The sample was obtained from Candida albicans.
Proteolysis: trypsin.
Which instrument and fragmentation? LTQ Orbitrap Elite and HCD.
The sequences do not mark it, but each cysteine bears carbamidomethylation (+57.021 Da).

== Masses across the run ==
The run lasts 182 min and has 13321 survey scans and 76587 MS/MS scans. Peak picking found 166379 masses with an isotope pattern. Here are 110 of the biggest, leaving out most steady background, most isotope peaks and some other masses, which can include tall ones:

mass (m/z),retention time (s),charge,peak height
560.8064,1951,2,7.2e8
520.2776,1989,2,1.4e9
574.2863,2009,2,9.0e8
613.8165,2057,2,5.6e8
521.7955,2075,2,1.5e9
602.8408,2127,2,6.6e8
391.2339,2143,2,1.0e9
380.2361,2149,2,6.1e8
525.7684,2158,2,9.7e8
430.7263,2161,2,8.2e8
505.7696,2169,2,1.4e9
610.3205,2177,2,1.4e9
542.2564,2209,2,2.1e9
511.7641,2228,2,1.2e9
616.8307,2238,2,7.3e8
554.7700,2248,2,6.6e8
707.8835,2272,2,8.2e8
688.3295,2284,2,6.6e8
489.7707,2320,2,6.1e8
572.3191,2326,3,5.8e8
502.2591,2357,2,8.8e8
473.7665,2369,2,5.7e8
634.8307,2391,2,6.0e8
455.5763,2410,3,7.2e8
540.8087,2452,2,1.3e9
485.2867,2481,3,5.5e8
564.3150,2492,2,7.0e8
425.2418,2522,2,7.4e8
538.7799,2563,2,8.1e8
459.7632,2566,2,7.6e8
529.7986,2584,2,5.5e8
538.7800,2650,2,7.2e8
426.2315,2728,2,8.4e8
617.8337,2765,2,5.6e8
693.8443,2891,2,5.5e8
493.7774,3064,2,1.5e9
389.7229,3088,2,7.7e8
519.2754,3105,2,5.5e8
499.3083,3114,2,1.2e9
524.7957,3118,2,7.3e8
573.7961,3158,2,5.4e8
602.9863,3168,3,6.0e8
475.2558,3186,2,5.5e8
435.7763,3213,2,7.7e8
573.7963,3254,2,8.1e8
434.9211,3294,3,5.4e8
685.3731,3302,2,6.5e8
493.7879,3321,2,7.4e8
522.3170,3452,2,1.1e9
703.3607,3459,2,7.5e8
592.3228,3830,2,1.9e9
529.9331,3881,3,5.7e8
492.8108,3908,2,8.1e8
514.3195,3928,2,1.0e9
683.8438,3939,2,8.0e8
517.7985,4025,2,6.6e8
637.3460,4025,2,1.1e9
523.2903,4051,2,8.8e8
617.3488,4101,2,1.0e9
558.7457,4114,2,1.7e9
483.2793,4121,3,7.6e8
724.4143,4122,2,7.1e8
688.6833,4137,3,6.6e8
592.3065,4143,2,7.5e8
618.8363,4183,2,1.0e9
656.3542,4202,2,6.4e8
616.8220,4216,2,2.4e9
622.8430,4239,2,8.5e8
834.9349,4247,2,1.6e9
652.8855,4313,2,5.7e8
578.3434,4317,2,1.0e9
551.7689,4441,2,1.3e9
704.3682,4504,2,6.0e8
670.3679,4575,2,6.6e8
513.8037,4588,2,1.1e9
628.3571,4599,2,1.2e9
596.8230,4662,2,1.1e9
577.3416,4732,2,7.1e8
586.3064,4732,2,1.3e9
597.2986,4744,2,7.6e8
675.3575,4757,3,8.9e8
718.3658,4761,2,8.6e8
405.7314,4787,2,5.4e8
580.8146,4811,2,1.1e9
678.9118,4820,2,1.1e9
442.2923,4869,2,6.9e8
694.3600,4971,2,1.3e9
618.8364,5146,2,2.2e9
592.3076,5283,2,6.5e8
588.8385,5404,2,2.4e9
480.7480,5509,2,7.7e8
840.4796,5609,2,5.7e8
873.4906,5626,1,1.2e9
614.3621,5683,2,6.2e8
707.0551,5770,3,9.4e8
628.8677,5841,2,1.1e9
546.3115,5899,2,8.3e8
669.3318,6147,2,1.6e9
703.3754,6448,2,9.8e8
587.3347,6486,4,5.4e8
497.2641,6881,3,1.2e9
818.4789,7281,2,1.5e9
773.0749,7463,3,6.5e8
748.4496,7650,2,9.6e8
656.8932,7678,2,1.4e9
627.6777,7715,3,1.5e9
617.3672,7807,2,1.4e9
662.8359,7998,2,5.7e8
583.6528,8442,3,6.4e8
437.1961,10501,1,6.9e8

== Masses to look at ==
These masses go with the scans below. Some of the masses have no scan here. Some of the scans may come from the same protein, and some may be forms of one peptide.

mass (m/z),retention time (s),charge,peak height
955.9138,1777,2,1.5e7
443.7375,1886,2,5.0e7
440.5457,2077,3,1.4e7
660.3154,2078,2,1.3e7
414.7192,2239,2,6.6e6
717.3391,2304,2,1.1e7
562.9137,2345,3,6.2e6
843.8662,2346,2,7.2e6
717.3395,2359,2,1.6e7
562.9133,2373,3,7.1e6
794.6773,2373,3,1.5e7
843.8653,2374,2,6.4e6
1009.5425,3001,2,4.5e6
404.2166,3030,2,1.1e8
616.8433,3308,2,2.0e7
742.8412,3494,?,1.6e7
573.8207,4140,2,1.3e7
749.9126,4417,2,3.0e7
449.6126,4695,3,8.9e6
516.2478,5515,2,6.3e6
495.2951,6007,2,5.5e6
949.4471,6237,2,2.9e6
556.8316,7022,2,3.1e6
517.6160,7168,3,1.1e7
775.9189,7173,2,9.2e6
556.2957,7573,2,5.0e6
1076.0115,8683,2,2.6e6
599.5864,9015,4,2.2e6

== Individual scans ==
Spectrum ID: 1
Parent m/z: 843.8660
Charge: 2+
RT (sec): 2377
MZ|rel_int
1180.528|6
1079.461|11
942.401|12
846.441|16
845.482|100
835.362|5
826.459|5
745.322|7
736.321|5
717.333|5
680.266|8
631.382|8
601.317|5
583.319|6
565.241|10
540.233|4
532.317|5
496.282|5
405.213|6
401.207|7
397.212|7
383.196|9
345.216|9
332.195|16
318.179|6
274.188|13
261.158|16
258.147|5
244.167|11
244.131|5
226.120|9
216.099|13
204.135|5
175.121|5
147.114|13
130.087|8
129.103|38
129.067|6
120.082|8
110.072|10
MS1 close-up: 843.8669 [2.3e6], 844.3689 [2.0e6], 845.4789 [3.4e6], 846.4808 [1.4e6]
Peptide matches:
#1 TNSGFTHVYDCSGNK (almost certain, 99%)
Peaks accounted for: 110.072 is immonium H; 120.082 is immonium F; 129.103 is y1-H2O; 130.087 is y1-NH3; 147.114 is y1; 216.099 is b2; 244.131 is y2-NH3; 261.158 is y2; 318.179 is y3; 405.213 is y4; 540.233 is y9++; 565.241 is y5; 680.266 is y6; 717.333 is a7; 736.321 is y13++; 745.322 is b7; 835.362 is precursor-NH3++; 942.401 is y8; 1079.461 is y9; 1180.528 is y10

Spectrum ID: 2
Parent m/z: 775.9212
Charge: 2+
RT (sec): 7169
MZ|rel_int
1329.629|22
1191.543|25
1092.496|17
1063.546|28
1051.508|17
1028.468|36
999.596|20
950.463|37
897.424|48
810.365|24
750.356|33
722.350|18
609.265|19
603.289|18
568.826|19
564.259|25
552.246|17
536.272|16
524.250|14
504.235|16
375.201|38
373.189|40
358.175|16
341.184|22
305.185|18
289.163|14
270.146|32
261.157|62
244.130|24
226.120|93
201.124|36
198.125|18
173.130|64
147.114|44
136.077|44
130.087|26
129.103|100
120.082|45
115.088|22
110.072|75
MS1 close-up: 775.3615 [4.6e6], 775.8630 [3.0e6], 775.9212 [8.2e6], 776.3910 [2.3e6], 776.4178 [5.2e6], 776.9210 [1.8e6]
Peptide matches:
#1 DGIEHGILDLINNK (highly likely, 90%)
Peaks accounted for: 110.072 is immonium H; 129.103 is y1-H2O; 130.087 is y1-NH3; 147.114 is y1; 244.130 is y2-NH3; 261.157 is y2; 358.175 is y3-NH3; 375.201 is y3; 524.250 is a5; 552.246 is b5; 568.826 is y10++; 609.265 is b6; 722.350 is b7; 950.463 is b9; 999.596 is y9; 1063.546 is b10
Looks chimeric with: SLSAYMFFANENR [z=2] - 201.124 is b2; 289.163 is y2; 603.289 is y5; 750.356 is y6; 897.424 is y7; 1028.468 is y8

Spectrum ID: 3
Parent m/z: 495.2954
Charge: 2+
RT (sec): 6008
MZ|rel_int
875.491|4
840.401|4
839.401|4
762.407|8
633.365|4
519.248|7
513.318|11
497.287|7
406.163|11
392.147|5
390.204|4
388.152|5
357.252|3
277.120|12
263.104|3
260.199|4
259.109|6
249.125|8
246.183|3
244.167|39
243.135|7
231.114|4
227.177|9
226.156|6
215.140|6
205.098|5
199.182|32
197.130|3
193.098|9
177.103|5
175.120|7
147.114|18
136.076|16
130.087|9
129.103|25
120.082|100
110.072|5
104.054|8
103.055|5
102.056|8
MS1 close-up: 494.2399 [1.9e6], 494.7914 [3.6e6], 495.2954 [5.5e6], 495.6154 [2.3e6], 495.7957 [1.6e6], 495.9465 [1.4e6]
Peptide matches:
#1 ILEFEIPK with an M+1 precursor (almost certain, 99%)
Peaks accounted for: 102.056 is immonium E; 120.082 is immonium F; 129.103 is y1-H2O; 130.087 is y1-NH3; 147.114 is y1; 199.182 is a2; 215.140 is int. LE-CO; 226.156 is y2-H2O; 227.177 is b2; 243.135 is int. LE; 244.167 is y2; 249.125 is int. EF-CO; 259.109 is int. EF-H2O; 277.120 is int. EF; 357.252 is y3; 388.152 is int. EFE-H2O; 390.204 is int. LEF; 406.163 is int. EFE; 519.248 is int. LEFE; 633.365 is y5; 762.407 is y6; 875.491 is y7

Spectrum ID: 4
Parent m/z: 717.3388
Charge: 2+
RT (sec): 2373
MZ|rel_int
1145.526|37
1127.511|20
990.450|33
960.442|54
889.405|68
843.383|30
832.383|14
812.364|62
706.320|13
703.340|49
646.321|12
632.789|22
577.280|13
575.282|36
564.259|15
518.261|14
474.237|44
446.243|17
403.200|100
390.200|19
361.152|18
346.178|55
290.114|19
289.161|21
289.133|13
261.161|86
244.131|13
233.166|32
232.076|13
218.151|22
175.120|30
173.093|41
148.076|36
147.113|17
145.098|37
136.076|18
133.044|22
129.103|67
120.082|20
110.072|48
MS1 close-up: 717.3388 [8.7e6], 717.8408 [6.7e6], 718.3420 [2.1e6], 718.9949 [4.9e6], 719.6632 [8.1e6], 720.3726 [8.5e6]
Peptide matches: no reliable match

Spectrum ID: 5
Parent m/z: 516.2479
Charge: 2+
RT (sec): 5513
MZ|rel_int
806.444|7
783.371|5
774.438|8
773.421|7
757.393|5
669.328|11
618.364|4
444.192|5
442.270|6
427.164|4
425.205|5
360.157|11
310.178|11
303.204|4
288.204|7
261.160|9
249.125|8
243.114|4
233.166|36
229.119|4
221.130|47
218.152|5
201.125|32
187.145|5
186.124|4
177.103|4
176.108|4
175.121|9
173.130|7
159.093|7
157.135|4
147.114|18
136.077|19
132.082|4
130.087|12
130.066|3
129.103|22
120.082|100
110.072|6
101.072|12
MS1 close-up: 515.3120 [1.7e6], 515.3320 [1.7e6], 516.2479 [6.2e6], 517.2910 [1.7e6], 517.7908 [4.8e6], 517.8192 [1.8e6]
Peptide matches:
#1 TFNPFDYK (almost certain, 99%)
Peaks accounted for: 120.082 is immonium F; 129.103 is y1-H2O; 130.087 is y1-NH3; 136.077 is immonium Y; 147.114 is y1; 221.130 is a2; 249.125 is b2; 310.178 is y2; 360.157 is int. PFD; 425.205 is y3; 669.328 is y5; 783.371 is y6

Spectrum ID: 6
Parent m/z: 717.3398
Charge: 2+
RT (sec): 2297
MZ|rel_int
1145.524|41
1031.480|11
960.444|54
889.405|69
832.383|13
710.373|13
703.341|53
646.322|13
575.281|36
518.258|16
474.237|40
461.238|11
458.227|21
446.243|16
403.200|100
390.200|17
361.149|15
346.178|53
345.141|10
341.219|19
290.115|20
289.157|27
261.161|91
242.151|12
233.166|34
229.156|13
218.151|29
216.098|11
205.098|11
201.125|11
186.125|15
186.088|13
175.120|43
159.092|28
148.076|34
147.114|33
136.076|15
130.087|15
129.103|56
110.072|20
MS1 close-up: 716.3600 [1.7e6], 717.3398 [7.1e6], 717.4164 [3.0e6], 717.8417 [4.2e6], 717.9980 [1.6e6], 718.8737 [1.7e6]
Peptide matches: unassigned

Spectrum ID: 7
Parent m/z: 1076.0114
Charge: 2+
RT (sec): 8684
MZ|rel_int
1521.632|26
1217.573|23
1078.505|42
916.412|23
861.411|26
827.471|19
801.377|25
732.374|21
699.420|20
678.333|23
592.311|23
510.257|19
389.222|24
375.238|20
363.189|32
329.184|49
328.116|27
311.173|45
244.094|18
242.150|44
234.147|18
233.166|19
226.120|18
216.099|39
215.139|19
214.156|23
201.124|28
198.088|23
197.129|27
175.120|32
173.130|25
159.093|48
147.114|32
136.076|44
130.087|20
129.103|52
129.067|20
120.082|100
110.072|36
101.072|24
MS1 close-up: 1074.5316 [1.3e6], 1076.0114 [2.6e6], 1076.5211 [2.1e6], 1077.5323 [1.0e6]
Peptide matches:
#1 NTIIGCIFGTGTN[Deamidated]GAYFESK (highly likely, 90%)
Peaks accounted for: 120.082 is immonium F; 129.103 is y1-H2O; 130.087 is y1-NH3; 136.076 is immonium Y; 147.114 is y1; 198.088 is b2-H2O; 216.099 is b2; 234.147 is y2; 244.094 is int. N[Deamidated]GA; 311.173 is b3-H2O; 329.184 is b3; 363.189 is y3; 510.257 is y4; 801.377 is y7; 916.412 is y8

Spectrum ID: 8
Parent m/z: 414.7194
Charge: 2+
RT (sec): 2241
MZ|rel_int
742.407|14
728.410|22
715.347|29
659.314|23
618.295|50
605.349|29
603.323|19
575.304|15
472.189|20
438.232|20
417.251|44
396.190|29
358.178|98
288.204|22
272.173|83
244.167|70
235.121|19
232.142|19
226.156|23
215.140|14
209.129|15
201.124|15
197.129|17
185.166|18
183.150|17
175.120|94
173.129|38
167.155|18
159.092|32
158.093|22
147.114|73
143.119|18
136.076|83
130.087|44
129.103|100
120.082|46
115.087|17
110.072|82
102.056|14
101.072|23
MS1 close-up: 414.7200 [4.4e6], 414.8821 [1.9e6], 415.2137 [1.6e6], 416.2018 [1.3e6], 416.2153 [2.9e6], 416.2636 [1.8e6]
Peptide matches:
#1 LPGEGMPK (almost certain, 99%)
Peaks accounted for: 102.056 is immonium E; 129.103 is y1-H2O; 130.087 is y1-NH3; 147.114 is y1; 183.150 is a2; 226.156 is y2-H2O; 244.167 is y2; 358.178 is y7++; 472.189 is int. PGEGM; 618.295 is y6; 715.347 is y7

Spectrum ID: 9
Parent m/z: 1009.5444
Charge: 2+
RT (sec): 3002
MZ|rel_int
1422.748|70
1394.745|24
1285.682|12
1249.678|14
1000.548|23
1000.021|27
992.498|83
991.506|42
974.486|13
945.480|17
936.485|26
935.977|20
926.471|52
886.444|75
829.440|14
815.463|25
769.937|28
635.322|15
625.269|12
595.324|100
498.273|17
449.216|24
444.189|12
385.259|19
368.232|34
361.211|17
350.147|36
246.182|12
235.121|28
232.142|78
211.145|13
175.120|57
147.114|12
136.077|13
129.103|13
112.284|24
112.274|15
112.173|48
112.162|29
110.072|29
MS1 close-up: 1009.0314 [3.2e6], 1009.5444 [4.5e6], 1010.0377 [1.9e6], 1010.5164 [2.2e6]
Peptide matches:
#1 YVTDRPIPEITHPHDVK with an M+1 precursor (highly likely, 90%)
Peaks accounted for: 110.072 is immonium H; 129.103 is y1-H2O; 136.077 is immonium Y; 147.114 is y1; 246.182 is y2; 350.147 is int. PHD; 361.211 is y3; 449.216 is int. PHDV; 498.273 is y4; 595.324 is y5; 635.322 is b5; 769.937 is y13++; 886.444 is b15++; 935.977 is b16++; 936.485 is b16++ iso1; 1000.021 is precursor-H2O++; 1285.682 is b11; 1394.745 is a12; 1422.748 is b12

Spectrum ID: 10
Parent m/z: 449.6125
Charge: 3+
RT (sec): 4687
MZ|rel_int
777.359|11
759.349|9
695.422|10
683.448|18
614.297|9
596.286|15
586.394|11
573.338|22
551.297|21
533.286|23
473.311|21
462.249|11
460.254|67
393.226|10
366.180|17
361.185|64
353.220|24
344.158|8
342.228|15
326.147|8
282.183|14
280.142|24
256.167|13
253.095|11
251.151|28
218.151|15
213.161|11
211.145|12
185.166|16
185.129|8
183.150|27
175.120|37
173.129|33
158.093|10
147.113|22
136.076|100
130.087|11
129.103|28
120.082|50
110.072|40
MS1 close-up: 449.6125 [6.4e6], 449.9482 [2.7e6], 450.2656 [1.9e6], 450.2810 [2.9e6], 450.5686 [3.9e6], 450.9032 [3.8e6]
Peptide matches:
#1 AAHLSAIPIAAIAK (almost certain, 99%)
Peaks accounted for: 110.072 is immonium H; 129.103 is y1-H2O; 130.087 is y1-NH3; 147.113 is y1; 218.151 is y2; 256.167 is int. IAA; 280.142 is b3; 282.183 is int. AIP; 342.228 is y7++; 353.220 is int. PIAA; 393.226 is b4; 462.249 is b5-H2O; 473.311 is y5; 533.286 is b6-H2O; 551.297 is b6; 586.394 is y6; 683.448 is y7
Looks chimeric with: LHDFTYLVGER [z=3] - 175.120 is y1; 251.151 is b2; 361.185 is y3; 366.180 is b3; 460.254 is y4; 573.338 is y5; 614.297 is b5; 777.359 is b6

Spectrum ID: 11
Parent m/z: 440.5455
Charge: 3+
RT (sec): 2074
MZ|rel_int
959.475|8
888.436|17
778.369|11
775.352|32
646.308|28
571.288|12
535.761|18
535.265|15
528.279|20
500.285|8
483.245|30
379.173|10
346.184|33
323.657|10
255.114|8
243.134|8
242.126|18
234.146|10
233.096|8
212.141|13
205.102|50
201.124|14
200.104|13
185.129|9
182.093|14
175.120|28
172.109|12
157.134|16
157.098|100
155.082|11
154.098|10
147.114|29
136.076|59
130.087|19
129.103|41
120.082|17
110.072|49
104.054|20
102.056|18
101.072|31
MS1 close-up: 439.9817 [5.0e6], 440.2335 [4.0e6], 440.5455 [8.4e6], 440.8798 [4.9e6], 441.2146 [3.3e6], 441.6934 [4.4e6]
Peptide matches:
#1 TMQAIEYHGNR (almost certain, 99%)
Peaks accounted for: 101.072 is immonium Q; 102.056 is immonium E; 104.054 is immonium M; 110.072 is immonium H; 136.076 is immonium Y; 157.134 is int. AI-CO; 172.109 is int. QA-CO; 175.120 is y1; 185.129 is int. AI; 200.104 is int. QA; 205.102 is a2; 233.096 is b2; 242.126 is y4++; 243.134 is int. IE; 323.657 is y5++; 346.184 is y3; 379.173 is y6-H2O++; 483.245 is y4; 535.265 is y9-H2O++; 535.761 is y9-NH3++; 646.308 is y5; 775.352 is y6; 888.436 is y7; 959.475 is y8

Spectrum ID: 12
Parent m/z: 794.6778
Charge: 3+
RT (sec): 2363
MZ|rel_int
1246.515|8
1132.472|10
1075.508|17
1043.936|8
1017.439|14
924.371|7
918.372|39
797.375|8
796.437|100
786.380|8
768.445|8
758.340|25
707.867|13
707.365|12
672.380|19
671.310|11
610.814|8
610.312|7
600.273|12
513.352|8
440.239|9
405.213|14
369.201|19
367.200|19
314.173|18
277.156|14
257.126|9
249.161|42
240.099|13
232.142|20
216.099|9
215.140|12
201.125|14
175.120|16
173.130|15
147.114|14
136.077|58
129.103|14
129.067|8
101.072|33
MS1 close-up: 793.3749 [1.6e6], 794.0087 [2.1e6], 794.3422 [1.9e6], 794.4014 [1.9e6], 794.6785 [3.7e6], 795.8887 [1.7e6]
Peptide matches:
#1 YLQQSQEEQNDVCSACAHGR with an M+2 precursor (almost certain, 98%)
Peaks accounted for: 101.072 is immonium Q; 136.077 is immonium Y; 175.120 is y1; 216.099 is int. QS; 232.142 is y2; 249.161 is a2; 257.126 is int. QQ; 277.156 is b2; 369.201 is y3; 405.213 is b3; 440.239 is y4; 600.273 is y5; 671.310 is y6; 758.340 is y7; 918.372 is y8; 924.371 is y16++; 1017.439 is y9; 1043.936 is y18-NH3++; 1132.472 is y10; 1246.515 is y11

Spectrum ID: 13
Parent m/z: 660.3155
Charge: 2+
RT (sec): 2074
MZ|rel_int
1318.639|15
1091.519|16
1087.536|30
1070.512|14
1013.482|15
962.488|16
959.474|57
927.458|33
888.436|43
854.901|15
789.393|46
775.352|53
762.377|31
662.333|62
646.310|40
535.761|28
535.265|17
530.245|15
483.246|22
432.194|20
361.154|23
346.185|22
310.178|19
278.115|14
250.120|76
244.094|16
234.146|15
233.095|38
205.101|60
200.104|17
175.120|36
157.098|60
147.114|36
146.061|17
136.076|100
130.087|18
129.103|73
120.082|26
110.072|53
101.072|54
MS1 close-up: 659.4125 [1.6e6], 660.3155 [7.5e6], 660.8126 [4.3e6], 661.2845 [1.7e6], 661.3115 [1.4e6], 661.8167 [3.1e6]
Same neutral mass as scan 11, in a different charge state and at about the same time. Shared peaks include that scan's b2, y1, y3, y4, y5, y6, y7 and y8.
Peptide matches:
#1 TMQAIEYHGNR (almost certain, 99%)
Peaks accounted for: 101.072 is immonium Q; 110.072 is immonium H; 136.076 is immonium Y; 175.120 is y1; 200.104 is int. QA; 205.101 is a2; 233.095 is b2; 346.185 is y3; 361.154 is b3; 432.194 is b4; 483.246 is y4; 535.265 is y9-H2O++; 535.761 is y9-NH3++; 646.310 is y5; 775.352 is y6; 888.436 is y7; 959.474 is y8; 1070.512 is y9-NH3; 1087.536 is y9

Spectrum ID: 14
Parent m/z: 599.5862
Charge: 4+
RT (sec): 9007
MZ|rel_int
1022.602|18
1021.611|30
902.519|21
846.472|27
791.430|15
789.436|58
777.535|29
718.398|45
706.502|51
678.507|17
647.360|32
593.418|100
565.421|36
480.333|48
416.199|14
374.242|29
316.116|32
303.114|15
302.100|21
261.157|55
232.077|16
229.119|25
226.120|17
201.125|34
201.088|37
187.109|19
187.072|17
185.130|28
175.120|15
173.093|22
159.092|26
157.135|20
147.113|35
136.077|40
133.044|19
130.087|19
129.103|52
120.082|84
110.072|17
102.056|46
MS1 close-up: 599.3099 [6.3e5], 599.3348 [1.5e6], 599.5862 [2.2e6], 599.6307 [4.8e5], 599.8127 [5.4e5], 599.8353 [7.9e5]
Peptide matches: unknown

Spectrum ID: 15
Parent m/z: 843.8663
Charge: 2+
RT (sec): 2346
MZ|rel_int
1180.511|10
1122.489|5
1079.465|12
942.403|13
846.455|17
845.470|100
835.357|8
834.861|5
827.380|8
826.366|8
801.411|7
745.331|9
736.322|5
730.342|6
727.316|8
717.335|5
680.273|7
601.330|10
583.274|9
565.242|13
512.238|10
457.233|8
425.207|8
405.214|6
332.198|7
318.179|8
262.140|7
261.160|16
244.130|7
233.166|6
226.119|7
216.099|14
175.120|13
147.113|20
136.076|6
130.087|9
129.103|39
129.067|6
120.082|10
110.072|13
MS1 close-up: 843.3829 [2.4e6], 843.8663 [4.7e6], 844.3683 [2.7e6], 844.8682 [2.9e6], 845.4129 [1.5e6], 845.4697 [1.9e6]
The same precursor as scan 1. Shared peaks include that scan's y3, y4, y5, y6, y8, y9, y10 and y13++.
Peptide matches:
#1 TNSGFTHVYDCSGNK (almost certain, 99%)
Peaks accounted for: 110.072 is immonium H; 120.082 is immonium F; 129.103 is y1-H2O; 130.087 is y1-NH3; 136.076 is immonium Y; 147.113 is y1; 216.099 is b2; 244.130 is y2-NH3; 261.160 is y2; 318.179 is y3; 405.214 is y4; 565.242 is y5; 680.273 is y6; 717.335 is a7; 727.316 is b7-H2O; 736.322 is y13++; 745.331 is b7; 827.380 is b8-NH3; 834.861 is precursor-H2O++; 835.357 is precursor-NH3++; 942.403 is y8; 1079.465 is y9; 1122.489 is b10; 1180.511 is y10

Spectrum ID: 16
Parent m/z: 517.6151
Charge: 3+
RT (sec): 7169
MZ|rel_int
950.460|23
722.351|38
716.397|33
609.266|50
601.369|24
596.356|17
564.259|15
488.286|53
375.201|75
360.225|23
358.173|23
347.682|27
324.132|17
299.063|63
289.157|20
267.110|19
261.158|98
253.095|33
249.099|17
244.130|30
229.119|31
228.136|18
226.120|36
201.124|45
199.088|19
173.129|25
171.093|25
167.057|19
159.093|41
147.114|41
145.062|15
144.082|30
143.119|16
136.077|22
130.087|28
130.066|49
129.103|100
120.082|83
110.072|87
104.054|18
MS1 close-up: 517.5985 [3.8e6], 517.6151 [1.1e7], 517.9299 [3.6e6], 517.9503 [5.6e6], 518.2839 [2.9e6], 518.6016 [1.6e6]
Same neutral mass as scan 2, in a different charge state and at about the same time. Recurring here: that scan's b6, b7, b9, y1, y2 and y3.
Peptide matches:
#1 DGIEHGILDLINNK (almost certain, 99%)
Peaks accounted for: 110.072 is immonium H; 129.103 is y1-H2O; 130.087 is y1-NH3; 145.062 is a2; 147.114 is y1; 201.124 is int. LD-CO; 228.136 is int. IN; 229.119 is int. LD; 244.130 is y2-NH3; 249.099 is int. EH-H2O; 261.158 is y2; 267.110 is int. EH; 324.132 is int. EHG; 358.173 is y3-NH3; 375.201 is y3; 488.286 is y4; 601.369 is y5; 609.266 is b6; 716.397 is y6; 722.351 is b7; 950.460 is b9

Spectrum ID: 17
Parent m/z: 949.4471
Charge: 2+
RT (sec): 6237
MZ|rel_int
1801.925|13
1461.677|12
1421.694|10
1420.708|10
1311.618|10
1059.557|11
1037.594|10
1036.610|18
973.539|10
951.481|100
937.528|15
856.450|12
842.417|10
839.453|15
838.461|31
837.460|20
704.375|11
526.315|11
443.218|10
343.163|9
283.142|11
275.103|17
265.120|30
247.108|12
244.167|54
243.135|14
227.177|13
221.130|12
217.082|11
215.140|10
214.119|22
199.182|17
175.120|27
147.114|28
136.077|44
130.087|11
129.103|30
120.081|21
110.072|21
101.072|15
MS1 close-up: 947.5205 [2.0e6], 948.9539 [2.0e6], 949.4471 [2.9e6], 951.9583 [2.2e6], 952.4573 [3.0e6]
Peptide matches:
#1 EYGSDEFEIQQDVIPK with an M+1 precursor (less likely, 30%)
#2 EYGSDEFEIQ[Deamidated]QDVIPK (less likely, 15%)
#3 EYGSDEFEIQQ[Deamidated]DVIPK (less likely, 15%)
#4 ILNEMRDQYEQMAEK (less likely, 5%)
Fragments explained for the first candidate: 101.072 is immonium Q; 120.081 is immonium F; 129.103 is y1-H2O; 130.087 is y1-NH3; 136.077 is immonium Y; 147.114 is y1; 244.167 is y2; 265.120 is a2; 275.103 is b2-H2O; 343.163 is int. QDV

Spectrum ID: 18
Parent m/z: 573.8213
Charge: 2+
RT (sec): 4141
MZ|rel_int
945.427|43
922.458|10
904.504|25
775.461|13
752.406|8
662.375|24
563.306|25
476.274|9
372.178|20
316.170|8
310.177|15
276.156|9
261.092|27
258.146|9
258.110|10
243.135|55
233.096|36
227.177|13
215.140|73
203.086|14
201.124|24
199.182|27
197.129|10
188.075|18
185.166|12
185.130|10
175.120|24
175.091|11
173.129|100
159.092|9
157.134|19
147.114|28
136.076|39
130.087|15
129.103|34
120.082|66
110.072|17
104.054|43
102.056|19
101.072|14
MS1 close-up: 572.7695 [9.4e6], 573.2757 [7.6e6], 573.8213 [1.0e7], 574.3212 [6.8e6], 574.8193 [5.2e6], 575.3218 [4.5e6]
Peptide matches:
#1 LEEIVSSIEK (almost certain, 99%)
Peaks accounted for: 102.056 is immonium E; 129.103 is y1-H2O; 130.087 is y1-NH3; 147.114 is y1; 215.140 is a2; 243.135 is b2; 258.146 is y2-H2O; 276.156 is y2; 372.178 is b3; 476.274 is y4; 563.306 is y5; 662.375 is y6; 775.461 is y7; 904.504 is y8

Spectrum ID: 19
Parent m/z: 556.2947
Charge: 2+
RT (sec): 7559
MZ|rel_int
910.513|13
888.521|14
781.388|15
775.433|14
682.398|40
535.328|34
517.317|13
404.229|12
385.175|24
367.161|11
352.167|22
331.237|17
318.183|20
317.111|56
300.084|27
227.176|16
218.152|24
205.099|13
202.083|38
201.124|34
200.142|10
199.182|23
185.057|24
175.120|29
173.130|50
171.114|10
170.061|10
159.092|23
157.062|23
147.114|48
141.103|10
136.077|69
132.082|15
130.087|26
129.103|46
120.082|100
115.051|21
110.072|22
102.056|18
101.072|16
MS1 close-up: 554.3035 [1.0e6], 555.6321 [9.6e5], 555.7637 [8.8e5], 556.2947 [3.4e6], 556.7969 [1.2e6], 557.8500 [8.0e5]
Peptide matches:
#1 SNDLFGFLAK (almost certain, 99%)
Peaks accounted for: 120.082 is immonium F; 129.103 is y1-H2O; 130.087 is y1-NH3; 147.114 is y1; 185.057 is b2-NH3; 200.142 is y2-H2O; 201.124 is y2-NH3; 202.083 is b2; 205.099 is int. FG; 218.152 is y2; 300.084 is b3-NH3; 317.111 is b3; 318.183 is int. LFG; 331.237 is y3; 352.167 is int. FGF; 535.328 is y5; 682.398 is y6; 910.513 is y8

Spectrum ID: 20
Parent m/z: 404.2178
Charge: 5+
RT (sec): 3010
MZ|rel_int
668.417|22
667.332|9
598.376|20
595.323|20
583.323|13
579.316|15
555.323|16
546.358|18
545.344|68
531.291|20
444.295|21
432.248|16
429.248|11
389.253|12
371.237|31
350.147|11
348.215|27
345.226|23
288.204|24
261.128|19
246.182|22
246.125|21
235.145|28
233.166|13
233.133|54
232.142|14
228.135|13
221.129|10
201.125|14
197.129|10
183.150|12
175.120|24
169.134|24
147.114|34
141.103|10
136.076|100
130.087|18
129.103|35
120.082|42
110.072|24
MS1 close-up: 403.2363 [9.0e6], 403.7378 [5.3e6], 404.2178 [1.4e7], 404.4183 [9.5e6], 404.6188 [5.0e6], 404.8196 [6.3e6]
Peptide matches:
#1 YVTDRPIPEITHPHDVK (about even, 60%)
Peaks accounted for: 110.072 is immonium H; 129.103 is y1-H2O; 130.087 is y1-NH3; 136.076 is immonium Y; 147.114 is y1; 235.145 is a2; 246.182 is y2; 350.147 is int. PHD; 595.323 is y5

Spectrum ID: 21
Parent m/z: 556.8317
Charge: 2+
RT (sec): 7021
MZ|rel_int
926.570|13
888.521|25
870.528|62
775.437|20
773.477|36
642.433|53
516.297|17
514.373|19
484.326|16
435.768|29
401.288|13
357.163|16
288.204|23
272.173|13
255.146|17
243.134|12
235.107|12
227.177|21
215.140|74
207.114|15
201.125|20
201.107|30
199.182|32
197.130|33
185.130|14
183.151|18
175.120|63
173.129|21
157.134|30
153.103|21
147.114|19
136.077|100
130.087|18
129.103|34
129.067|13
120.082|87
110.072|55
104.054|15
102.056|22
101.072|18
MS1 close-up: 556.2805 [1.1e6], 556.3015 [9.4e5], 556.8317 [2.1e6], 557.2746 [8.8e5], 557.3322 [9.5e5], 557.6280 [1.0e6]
Peptide matches:
#1 ELPMQLIIR (almost certain, 99%)
Peaks accounted for: 101.072 is immonium Q; 102.056 is a1; 104.054 is immonium M; 175.120 is y1; 215.140 is a2; 243.134 is b2; 288.204 is y2; 357.163 is int. PMQ; 401.288 is y3; 435.768 is y7++; 514.373 is y4; 642.433 is y5; 773.477 is y6; 870.528 is y7

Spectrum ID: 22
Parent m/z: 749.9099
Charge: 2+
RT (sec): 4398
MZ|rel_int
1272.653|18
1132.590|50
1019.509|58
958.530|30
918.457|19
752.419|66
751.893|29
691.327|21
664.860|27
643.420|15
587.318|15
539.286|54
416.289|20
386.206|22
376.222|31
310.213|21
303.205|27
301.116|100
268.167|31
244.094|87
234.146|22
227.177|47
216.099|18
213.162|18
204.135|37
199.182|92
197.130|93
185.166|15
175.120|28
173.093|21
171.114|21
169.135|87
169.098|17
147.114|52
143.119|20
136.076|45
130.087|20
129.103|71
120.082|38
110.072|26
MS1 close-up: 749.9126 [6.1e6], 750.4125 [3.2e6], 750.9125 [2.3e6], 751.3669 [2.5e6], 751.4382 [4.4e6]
Peptide matches: unassigned

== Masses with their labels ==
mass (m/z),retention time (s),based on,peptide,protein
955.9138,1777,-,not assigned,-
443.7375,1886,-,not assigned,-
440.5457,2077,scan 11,TMQAIEYHGNR,IFE2
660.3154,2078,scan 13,TMQAIEYHGNR,IFE2
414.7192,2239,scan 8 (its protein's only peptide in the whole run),LPGEGMPK,Type I HSP40 co-chaperone (Q5A4Z2) (rests on one peptide)
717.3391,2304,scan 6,not assigned,-
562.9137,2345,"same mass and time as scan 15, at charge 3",TNSGFTHVYDCSGNK,IFE2
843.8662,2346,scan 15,TNSGFTHVYDCSGNK,IFE2
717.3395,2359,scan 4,not assigned,-
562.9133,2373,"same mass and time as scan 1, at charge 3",TNSGFTHVYDCSGNK,IFE2
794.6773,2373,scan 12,YLQQSQEEQNDVCSACAHGR with an M+2 precursor,IFE2
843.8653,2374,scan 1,TNSGFTHVYDCSGNK,IFE2
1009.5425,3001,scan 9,YVTDRPIPEITHPHDVK with an M+1 precursor,IFE2
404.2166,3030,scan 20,YVTDRPIPEITHPHDVK (uncertain),"IFE2, if the peptide is right"
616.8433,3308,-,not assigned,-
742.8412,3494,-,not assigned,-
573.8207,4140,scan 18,LEEIVSSIEK,GLK1
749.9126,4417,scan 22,not assigned,-
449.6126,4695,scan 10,AAHLSAIPIAAIAK,GLK1
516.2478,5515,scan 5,TFNPFDYK,IFE2
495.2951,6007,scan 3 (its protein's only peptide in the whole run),ILEFEIPK with an M+1 precursor,Type I HSP40 co-chaperone (Q5A4Z2) (rests on one peptide)
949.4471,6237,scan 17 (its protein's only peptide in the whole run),EYGSDEFEIQQDVIPK with an M+1 precursor (only a guess),"APT1, if the peptide is right (rests on one peptide)"
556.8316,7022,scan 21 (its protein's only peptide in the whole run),ELPMQLIIR,GYP1 (rests on one peptide)
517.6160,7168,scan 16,DGIEHGILDLINNK,IFE2
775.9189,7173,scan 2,DGIEHGILDLINNK,IFE2
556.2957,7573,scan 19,SNDLFGFLAK,GLK1
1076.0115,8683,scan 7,NTIIGCIFGTGTN[Deamidated]GAYFESK,GLK1
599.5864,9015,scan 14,not assigned,-

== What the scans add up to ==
- Scans 1, 2, 5, 9, 11, 12, 13, 15 and 16: 6 peptides of Ife2p (IFE2, A0A1D8PSZ0). These scans cover residues 55-65, 69-85, 163-182, 295-302, 317-331 and 412-425 of its 435 residues. Scan 20 may belong here too.
- Scans 3 and 8: 2 peptides of Type I HSP40 co-chaperone (CAALFM_C500350CA, Q5A4Z2). These scans cover residues 237-244 and 334-341 of its 439 residues.
- Scans 7, 10, 18 and 19: 4 peptides of Phosphotransferase (GLK1, Q59TZ8). These scans cover residues 7-16, 111-120, 222-241 and 390-403 of its 472 residues.